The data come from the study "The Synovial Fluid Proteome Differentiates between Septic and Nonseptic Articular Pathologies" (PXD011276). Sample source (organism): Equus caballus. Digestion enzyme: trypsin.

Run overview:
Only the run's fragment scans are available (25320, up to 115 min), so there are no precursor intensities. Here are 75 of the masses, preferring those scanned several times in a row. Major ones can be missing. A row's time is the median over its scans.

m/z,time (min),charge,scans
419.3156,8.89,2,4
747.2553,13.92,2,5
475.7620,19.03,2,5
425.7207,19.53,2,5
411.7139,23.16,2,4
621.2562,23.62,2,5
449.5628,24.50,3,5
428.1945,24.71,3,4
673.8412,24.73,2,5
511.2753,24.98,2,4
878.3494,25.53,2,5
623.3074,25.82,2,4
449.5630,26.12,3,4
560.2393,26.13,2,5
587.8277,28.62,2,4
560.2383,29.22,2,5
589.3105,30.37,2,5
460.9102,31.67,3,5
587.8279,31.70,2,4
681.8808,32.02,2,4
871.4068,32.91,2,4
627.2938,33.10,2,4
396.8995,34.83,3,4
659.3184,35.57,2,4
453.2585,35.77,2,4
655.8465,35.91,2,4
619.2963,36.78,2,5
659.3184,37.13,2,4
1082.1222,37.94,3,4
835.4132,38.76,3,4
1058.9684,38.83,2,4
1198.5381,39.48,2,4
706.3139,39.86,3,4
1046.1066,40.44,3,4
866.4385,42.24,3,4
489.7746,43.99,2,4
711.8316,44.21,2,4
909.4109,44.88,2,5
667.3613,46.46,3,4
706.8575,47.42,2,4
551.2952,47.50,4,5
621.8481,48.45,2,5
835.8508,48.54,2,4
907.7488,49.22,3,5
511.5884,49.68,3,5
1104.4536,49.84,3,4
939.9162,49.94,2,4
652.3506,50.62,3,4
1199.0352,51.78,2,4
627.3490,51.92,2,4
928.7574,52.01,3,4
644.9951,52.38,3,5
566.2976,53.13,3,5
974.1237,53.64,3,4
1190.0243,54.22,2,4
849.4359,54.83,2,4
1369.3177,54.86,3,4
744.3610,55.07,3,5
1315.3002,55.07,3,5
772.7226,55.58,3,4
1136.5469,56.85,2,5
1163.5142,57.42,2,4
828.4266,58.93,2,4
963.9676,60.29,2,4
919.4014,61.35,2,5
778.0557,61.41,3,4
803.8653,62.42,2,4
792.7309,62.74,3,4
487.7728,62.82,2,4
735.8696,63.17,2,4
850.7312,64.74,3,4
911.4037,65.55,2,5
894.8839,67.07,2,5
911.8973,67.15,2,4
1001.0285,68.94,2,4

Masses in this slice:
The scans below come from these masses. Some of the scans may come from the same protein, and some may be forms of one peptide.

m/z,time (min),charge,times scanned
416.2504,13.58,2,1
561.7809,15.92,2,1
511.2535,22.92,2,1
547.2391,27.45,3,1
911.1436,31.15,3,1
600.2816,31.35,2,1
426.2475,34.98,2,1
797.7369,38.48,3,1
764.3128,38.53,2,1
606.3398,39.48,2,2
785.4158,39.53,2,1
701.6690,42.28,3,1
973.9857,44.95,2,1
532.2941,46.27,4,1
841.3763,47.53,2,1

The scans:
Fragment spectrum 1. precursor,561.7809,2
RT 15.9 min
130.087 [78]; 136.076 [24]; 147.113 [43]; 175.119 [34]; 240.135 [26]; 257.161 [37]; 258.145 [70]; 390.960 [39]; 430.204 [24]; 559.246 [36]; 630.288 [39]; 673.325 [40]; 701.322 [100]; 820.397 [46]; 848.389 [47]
Likeliest peptide: (cam)-RTDEAAFQK
Chance of being right: 70%
Identified fragments: 147.113 y(1); 430.204 b(3); 559.246 b(4); 630.288 b(5); 701.322 b(6); 848.389 b(7); 130.087 y(1)-NH3; 257.161 y(2)-H2O; 258.145 y(2)-NH3; 673.325 a(6); 820.397 a(7)

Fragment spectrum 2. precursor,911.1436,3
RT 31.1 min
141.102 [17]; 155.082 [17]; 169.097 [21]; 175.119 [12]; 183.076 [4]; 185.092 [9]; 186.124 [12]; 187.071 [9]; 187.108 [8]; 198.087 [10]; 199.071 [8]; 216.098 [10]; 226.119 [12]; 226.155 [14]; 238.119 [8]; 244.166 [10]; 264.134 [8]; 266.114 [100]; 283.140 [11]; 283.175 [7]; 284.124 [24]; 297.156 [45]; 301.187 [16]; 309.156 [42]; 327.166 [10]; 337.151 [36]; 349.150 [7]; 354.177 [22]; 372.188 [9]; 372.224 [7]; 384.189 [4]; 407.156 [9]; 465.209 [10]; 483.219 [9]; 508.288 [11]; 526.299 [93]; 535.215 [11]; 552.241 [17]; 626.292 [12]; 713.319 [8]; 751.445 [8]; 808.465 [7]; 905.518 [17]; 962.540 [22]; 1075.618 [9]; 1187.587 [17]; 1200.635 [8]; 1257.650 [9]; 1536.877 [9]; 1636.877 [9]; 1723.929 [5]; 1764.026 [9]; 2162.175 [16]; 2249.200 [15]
Likeliest peptide: EGPAQSPGEDARPGPPLLGPGPKPGAGPK
Chance of being right: 99%
Identified fragments: 244.166 y(2); 301.187 y(3); 372.224 y(4); 526.299 y(6); 751.445 y(8); 808.465 y(9); 905.518 y(10); 962.540 y(11); 1075.618 y(12); 1536.877 y(17); 1764.026 y(19); 2162.175 y(23); 2249.200 y(24); 187.071 b(2); 284.124 b(3); 483.219 b(5); 226.155 y(2)-H2O; 283.175 y(3)-H2O; 266.114 b(3)-H2O; 337.151 b(4)-H2O; 465.209 b(5)-H2O; 552.241 b(6)-H2O; 141.102 int(PA-CO); 155.082 int(GP); 169.097 int(PA); 185.092 int(SP); 198.087 int(QS-H2O); 216.098 int(QS); 226.119 int(GPA); 283.140 int(PGAG); 297.156 int(PAQ); 309.156 int(GPGP); 354.177 int(GPAQ); 384.189 int(PAQS); 508.288 int(PKPGAG); 626.292 int(PGEDAR)

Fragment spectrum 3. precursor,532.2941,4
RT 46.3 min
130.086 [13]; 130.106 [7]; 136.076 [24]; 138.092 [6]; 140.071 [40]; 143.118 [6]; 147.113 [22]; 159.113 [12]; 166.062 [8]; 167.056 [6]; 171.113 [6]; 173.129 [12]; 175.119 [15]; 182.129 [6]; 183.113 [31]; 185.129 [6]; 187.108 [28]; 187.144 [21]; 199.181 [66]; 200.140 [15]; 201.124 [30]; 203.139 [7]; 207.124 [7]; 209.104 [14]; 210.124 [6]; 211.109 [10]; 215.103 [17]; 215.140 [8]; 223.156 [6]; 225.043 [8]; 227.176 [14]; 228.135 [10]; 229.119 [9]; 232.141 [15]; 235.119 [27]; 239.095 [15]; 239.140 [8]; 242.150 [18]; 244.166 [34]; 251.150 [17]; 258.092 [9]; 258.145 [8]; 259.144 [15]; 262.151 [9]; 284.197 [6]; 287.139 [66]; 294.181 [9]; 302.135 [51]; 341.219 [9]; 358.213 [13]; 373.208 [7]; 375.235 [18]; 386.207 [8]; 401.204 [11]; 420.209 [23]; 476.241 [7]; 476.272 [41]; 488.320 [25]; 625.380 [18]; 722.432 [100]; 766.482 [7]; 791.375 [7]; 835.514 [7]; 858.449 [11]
Likeliest peptide: LLQVLHADSGPC(cam)LPHLLSR
Chance of being right: 90%
Identified fragments: 175.119 y(1); 262.151 y(2); 375.235 y(3); 488.320 y(4); 625.380 y(5); 722.432 y(6); 835.514 y(7); 227.176 b(2); 358.213 y(3)-NH3; 199.181 a(2); 341.219 int(LQV)

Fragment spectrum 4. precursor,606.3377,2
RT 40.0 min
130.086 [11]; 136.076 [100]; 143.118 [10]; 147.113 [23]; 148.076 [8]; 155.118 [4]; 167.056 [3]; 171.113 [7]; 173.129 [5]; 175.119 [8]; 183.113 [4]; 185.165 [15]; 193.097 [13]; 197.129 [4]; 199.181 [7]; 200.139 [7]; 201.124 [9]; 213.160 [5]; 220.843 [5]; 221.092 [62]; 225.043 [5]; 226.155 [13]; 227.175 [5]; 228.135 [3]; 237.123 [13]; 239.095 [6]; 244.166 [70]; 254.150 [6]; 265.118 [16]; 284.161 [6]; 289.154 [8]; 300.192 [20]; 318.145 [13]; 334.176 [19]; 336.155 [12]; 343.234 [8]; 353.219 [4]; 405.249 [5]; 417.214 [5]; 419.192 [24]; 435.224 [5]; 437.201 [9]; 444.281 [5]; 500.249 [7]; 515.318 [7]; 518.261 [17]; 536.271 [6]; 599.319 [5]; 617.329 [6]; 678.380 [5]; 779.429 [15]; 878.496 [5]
Likeliest peptide: YGLVTYATVPK
Chance of being right: 99%
Identified fragments: 147.113 y(1); 244.166 y(2); 343.234 y(3); 444.281 y(4); 515.318 y(5); 678.380 y(6); 779.429 y(7); 878.496 y(8); 221.092 b(2); 334.176 b(3); 130.086 y(1)-NH3; 226.155 y(2)-H2O; 193.097 a(2); 143.118 int(GL-CO); 171.113 int(GL); 173.129 int(VT-CO); 183.113 int(VT-H2O); 185.165 int(LV-CO); 197.129 int(VP); 201.124 int(VT); 213.160 int(LV); 237.123 int(TY-CO); 265.118 int(TY); 318.145 int(TYA-H2O); 336.155 int(TYA); 435.224 int(VTYA); 437.201 int(TYAT); 136.076 imm. Y

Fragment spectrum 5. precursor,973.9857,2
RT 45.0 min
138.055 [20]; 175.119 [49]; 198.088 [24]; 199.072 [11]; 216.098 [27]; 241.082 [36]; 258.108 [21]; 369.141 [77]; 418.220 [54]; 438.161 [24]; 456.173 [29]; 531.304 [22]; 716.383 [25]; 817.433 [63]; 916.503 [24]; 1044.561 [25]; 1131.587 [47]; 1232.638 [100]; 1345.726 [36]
Likeliest peptide: EEQSQITSQVTGQIGWR
Chance of being right: 99%
Identified fragments: 175.119 y(1); 418.220 y(3); 531.304 y(4); 716.383 y(6); 817.433 y(7); 916.503 y(8); 1044.561 y(9); 1131.587 y(10); 1232.638 y(11); 1345.726 y(12); 241.082 b(2)-H2O; 369.141 b(3)-H2O; 456.173 b(4)-H2O; 198.088 int(QS-H2O); 216.098 int(QS); 258.108 int(EQ)

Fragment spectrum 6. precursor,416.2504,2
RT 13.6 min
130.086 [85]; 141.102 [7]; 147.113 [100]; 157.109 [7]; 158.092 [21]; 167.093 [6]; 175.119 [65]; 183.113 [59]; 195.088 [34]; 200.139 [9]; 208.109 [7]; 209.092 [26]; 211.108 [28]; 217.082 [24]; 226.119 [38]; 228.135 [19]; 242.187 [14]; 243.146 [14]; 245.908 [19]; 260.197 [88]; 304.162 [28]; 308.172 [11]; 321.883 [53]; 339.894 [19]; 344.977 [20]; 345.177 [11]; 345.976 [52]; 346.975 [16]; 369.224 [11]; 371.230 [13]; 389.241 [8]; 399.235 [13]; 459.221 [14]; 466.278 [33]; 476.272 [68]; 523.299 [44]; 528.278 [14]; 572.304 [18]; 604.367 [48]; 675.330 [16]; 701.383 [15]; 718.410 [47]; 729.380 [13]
Likeliest peptide: LNKSELK
Chance of being right: 99%
Identified fragments: 147.113 y(1); 260.197 y(2); 389.241 y(3); 476.272 y(4); 604.367 y(5); 718.410 y(6); 228.135 b(2); 572.304 b(5); 130.086 y(1)-NH3; 242.187 y(2)-H2O; 371.230 y(3)-H2O; 701.383 y(6)-NH3; 211.108 b(2)-NH3; 200.139 a(2); 217.082 int(SE); 243.146 int(NK); 345.177 int(KSE); 459.221 int(NKSE)

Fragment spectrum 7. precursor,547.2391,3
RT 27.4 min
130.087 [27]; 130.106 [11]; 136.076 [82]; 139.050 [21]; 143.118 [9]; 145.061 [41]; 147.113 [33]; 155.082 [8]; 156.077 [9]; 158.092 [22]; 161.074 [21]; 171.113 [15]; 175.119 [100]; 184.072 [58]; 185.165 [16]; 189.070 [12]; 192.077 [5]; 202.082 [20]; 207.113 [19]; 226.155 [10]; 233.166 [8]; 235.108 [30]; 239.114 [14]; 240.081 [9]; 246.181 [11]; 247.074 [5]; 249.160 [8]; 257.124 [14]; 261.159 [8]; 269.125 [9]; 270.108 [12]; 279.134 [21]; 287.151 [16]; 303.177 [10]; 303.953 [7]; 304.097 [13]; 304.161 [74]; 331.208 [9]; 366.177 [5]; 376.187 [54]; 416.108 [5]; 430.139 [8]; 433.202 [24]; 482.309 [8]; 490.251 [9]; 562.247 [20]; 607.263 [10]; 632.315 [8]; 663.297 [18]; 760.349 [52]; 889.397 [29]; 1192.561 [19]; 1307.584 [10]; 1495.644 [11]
Likeliest peptide: GSGMDFREPTEEER
Chance of being right: 99%
Identified fragments: 175.119 y(1); 304.161 y(2); 433.202 y(3); 562.247 y(4); 663.297 y(5); 760.349 y(6); 889.397 y(7); 1192.561 y(9); 1307.584 y(10); 1495.644 y(12); 145.061 b(2); 202.082 b(3); 158.092 y(1)-NH3; 184.072 b(3)-H2O; 430.139 b(5)-H2O; 161.074 int(GM-CO); 189.070 int(GM); 247.074 int(MD); 304.097 int(GMD)

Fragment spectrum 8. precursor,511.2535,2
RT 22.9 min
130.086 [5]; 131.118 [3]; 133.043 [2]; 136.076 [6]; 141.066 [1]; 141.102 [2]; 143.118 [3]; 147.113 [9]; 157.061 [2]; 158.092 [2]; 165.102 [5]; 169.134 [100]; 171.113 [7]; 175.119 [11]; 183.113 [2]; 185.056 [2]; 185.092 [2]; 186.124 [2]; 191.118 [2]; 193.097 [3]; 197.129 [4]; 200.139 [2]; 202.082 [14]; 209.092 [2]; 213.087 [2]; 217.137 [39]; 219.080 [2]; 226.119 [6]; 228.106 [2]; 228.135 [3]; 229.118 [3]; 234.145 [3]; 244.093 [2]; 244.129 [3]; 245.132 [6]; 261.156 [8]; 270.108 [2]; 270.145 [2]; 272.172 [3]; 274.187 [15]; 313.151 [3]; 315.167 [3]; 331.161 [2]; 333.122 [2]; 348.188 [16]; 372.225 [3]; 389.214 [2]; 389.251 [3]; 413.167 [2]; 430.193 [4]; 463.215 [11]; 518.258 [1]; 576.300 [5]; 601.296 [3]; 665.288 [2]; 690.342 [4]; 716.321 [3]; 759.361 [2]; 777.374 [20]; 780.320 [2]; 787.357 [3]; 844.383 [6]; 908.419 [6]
Likeliest peptide: LMSNLDSNK
Chance of being right: 99%
Identified fragments: 147.113 y(1); 261.156 y(2); 348.188 y(3); 463.215 y(4); 576.300 y(5); 690.342 y(6); 777.374 y(7); 908.419 y(8); 245.132 b(2); 130.086 y(1)-NH3; 244.129 y(2)-NH3; 331.161 y(3)-NH3; 759.361 y(7)-H2O; 217.137 a(2); 315.167 int(SNL); 333.122 int(MSN); 430.193 int(SNLD)

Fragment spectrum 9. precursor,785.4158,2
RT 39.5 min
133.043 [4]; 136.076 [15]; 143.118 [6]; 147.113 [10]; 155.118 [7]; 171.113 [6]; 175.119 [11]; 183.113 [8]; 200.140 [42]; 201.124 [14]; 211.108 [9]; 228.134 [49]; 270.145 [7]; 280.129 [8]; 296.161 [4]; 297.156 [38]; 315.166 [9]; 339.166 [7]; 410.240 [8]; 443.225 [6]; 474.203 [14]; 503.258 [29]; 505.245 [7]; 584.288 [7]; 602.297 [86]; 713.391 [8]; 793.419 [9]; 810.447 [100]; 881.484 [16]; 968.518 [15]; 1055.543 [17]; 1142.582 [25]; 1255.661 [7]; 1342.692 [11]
Likeliest peptide: NLSLSSSAPPLPSSGR
Chance of being right: 99%
Identified fragments: 175.119 y(1); 503.258 y(5); 713.391 y(7); 810.447 y(8); 881.484 y(9); 968.518 y(10); 1055.543 y(11); 1142.582 y(12); 1255.661 y(13); 1342.692 y(14); 228.134 b(2); 315.166 b(3); 793.419 y(8)-NH3; 211.108 b(2)-NH3; 297.156 b(3)-H2O; 410.240 b(4)-H2O; 200.140 a(2); 183.113 int(LS-H2O); 201.124 int(LS)

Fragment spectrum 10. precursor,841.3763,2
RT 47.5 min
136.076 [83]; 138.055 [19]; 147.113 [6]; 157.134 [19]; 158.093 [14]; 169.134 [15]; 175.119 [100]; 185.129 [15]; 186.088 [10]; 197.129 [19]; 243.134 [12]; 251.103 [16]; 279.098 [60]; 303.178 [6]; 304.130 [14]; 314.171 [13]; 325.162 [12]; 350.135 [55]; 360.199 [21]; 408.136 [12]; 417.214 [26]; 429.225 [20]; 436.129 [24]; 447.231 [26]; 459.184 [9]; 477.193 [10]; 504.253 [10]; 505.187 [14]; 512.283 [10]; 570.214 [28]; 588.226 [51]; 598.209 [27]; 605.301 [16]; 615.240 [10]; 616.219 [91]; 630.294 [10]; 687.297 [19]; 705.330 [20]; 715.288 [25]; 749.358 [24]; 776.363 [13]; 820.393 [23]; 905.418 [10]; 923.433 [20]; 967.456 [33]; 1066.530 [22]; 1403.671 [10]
Likeliest peptide: YDALEVFAGSGTSGQR with an aluminium ion in place of three protons (+23.958 Da) (unlocalised)
Chance of being right: 90%
Identified fragments: 175.119 y(1); 303.178 y(2); 360.199 y(3); 447.231 y(4); 605.301 y(6); 749.358 y(8); 820.393 y(9); 967.456 y(10); 1066.530 y(11); 279.098 b(2); 350.135 b(3); 616.219 b(5); 715.288 b(6); 158.093 y(1)-NH3; 429.225 y(4)-H2O; 598.209 b(5)-H2O; 251.103 a(2); 588.226 a(5); 687.297 a(6); 157.134 int(AL-CO); 185.129 int(AL); 186.088 int(GQ); 136.076 imm. Y

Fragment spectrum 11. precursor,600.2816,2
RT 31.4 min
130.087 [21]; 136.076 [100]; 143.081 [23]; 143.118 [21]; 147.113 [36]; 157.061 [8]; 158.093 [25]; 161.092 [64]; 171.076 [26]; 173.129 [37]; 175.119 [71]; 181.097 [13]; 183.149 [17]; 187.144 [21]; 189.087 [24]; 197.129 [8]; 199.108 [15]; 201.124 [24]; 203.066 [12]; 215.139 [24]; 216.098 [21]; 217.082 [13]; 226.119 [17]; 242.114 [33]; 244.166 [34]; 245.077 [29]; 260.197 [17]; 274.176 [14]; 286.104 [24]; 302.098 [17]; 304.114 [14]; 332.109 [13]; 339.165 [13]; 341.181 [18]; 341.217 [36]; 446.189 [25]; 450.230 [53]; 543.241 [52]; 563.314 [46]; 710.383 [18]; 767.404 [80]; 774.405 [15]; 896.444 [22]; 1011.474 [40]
Likeliest peptide: TSDEGFLSTSR
Chance of being right: 99%
Identified fragments: 175.119 y(1); 450.230 y(4); 563.314 y(5); 710.383 y(6); 767.404 y(7); 896.444 y(8); 1011.474 y(9); 189.087 b(2); 304.114 b(3); 158.093 y(1)-NH3; 171.076 b(2)-H2O; 286.104 b(3)-H2O; 161.092 a(2); 173.129 int(LS-CO); 201.124 int(LS); 203.066 int(SD); 217.082 int(DE-CO); 245.077 int(DE); 302.098 int(DEG); 332.109 int(SDE)

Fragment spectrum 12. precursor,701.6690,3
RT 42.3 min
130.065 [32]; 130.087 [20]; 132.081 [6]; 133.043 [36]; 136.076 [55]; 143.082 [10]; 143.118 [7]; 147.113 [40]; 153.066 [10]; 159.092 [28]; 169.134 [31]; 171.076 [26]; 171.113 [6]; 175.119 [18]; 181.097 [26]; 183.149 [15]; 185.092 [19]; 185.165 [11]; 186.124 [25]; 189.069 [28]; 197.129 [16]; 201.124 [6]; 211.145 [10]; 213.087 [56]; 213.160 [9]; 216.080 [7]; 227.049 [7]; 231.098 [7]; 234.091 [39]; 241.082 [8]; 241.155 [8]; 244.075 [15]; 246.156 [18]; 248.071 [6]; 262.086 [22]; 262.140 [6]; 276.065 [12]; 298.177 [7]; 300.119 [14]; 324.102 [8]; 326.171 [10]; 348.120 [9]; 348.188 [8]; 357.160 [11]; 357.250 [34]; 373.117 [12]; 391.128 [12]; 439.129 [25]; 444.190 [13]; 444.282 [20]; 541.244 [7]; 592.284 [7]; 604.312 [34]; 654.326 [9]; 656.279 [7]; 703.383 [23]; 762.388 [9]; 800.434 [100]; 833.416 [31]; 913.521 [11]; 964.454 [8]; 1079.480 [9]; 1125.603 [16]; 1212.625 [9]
Likeliest peptide: C(cam)TEEGKWSPDLPVC(cam)SPIK
Chance of being right: 99%
Identified fragments: 147.113 y(1); 357.250 y(3); 444.282 y(4); 604.312 y(5); 703.383 y(6); 800.434 y(7); 913.521 y(8); 1125.603 y(10); 1212.625 y(11); 262.086 b(2); 391.128 b(3); 130.087 y(1)-NH3; 244.075 b(2)-H2O; 373.117 b(3)-H2O; 133.043 a(1); 234.091 a(2); 169.134 int(PV-CO); 183.149 int(LP-CO); 185.092 int(SP); 186.124 int(GK); 197.129 int(PV); 211.145 int(LP); 213.087 int(PD); 231.098 int(TE); 248.071 int(C(cam)S); 298.177 int(SPI); 300.119 int(SPD); 326.171 int(PDL); 357.160 int(PVC(cam)); 444.190 int(PVC(cam)S); 541.244 int(PVC(cam)SP); 654.326 int(PVC(cam)SPI); 159.092 imm. W

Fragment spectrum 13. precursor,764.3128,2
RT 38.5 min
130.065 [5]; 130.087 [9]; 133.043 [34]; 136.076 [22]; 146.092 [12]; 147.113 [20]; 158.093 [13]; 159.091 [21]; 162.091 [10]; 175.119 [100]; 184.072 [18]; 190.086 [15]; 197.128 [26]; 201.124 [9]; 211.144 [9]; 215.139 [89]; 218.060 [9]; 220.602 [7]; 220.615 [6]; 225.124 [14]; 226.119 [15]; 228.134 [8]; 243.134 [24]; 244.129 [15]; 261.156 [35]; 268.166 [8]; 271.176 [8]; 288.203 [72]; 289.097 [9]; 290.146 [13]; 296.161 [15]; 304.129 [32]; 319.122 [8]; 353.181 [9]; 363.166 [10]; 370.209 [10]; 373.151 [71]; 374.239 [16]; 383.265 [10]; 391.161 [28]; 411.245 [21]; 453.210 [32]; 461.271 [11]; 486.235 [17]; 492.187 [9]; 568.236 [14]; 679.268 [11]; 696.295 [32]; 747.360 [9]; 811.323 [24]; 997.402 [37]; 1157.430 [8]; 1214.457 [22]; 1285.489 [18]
Likeliest peptide: ELAGC(cam)WDQDYDR
Chance of being right: 99%
Identified fragments: 175.119 y(1); 290.146 y(2); 453.210 y(3); 568.236 y(4); 696.295 y(5); 811.323 y(6); 997.402 y(7); 1157.430 y(8); 1214.457 y(9); 1285.489 y(10); 243.134 b(2); 158.093 y(1)-NH3; 679.268 y(5)-NH3; 225.124 b(2)-H2O; 296.161 b(3)-H2O; 353.181 b(4)-H2O; 215.139 a(2); 218.060 int(GC(cam)); 289.097 int(AGC(cam)); 133.043 imm. C(cam); 136.076 imm. Y; 159.091 imm. W

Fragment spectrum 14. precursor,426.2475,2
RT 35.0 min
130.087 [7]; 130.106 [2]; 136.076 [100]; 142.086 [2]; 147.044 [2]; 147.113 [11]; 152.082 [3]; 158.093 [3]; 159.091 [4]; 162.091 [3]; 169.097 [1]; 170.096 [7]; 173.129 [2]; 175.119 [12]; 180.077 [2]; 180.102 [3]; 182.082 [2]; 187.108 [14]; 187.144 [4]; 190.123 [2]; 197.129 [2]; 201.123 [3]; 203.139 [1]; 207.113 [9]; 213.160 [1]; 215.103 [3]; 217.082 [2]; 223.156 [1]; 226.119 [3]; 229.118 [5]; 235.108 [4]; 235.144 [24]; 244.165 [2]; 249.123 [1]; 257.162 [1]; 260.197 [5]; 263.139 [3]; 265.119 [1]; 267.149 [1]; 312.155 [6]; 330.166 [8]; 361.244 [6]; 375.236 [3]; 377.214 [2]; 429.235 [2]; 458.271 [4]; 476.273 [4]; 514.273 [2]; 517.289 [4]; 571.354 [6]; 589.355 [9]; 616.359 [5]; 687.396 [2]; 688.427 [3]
Likeliest peptide: YVLDTLK
Chance of being right: 99%
Identified fragments: 147.113 y(1); 260.197 y(2); 361.244 y(3); 476.273 y(4); 589.355 y(5); 688.427 y(6); 263.139 b(2); 130.087 y(1)-NH3; 235.144 a(2); 201.123 int(LD-CO); 213.160 int(VL); 217.082 int(DT); 229.118 int(LD); 312.155 int(LDT-H2O); 330.166 int(LDT); 429.235 int(VLDT); 136.076 imm. Y

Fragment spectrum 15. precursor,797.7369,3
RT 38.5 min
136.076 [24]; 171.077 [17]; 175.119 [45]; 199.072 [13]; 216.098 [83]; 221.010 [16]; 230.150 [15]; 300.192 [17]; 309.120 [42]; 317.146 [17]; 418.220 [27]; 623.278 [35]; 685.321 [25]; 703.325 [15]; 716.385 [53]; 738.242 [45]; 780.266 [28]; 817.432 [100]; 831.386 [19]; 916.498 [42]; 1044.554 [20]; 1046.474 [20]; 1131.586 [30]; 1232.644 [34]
Relative to scan 5, the neutral mass is about 444.23 Da heavier. The peaks in common include that scan's y(1), y(3), y(6), y(7), y(8), y(9), y(10) and y(11).
Likeliest peptide: SQTKEEQSQITSQVTGQIGWR
Chance of being right: 99%
Identified fragments: 175.119 y(1); 418.220 y(3); 716.385 y(6); 817.432 y(7); 916.498 y(8); 1044.554 y(9); 1131.586 y(10); 1232.644 y(11); 216.098 b(2); 317.146 b(3); 703.325 b(6); 831.386 b(7); 1046.474 b(9); 199.072 b(2)-NH3; 685.321 b(6)-H2O; 230.150 int(TK)

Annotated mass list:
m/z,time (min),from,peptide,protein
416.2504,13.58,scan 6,LNKSELK,S100A4
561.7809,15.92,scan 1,(cam)-RTDEAAFQK (uncertain),"S100A4, if the peptide is right"
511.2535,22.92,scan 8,LMSNLDSNK,S100A4
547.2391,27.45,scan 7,GSGMDFREPTEEER,EIF4H
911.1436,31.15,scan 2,EGPAQSPGEDARPGPPLLGPGPKPGAGPK,PCOLCE
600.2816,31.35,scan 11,TSDEGFLSTSR,EPHX2
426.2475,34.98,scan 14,YVLDTLK,EPHX2
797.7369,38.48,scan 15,SQTKEEQSQITSQVTGQIGWR,a variant or close relative of AP2M1
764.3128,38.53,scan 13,ELAGC(cam)WDQDYDR,TWF2
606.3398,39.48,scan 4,YGLVTYATVPK,CFB
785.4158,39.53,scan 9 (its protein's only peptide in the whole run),NLSLSSSAPPLPSSGR,WIPF1 (rests on one peptide)
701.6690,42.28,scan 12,C(cam)TEEGKWSPDLPVC(cam)SPIK,APOH
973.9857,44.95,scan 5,EEQSQITSQVTGQIGWR,AP2M1
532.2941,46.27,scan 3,LLQVLHADSGPC(cam)LPHLLSR,SERPINF2
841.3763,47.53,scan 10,"YDALEVFAGSGTSGQR and an aluminium ion in place of three protons (+23.958 Da), position not fixed by the fragments",PCOLCE

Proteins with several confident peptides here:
- Scans 2 and 10: 2 peptides of Procollagen C-endopeptidase enhancer (PCOLCE, F6WZ69). These scans cover residues 128-143 and 316-344 of its 495 residues.
- Scans 5 and 15: 2 peptides of AP-2 complex subunit mu (AP2M1, A0A5F5PGP7) or of its close relatives.
- Scans 6 and 8: 2 peptides of Protein S100 (S100A4, F6UF75). These scans cover residues 29-35 and 58-66 of its 101 residues. Scan 1 may belong here too.
- Scans 11 and 14: 2 peptides of Bifunctional epoxide hydrolase 2 (EPHX2, F7C407). These scans cover residues 168-174 and 411-421 of its 555 residues.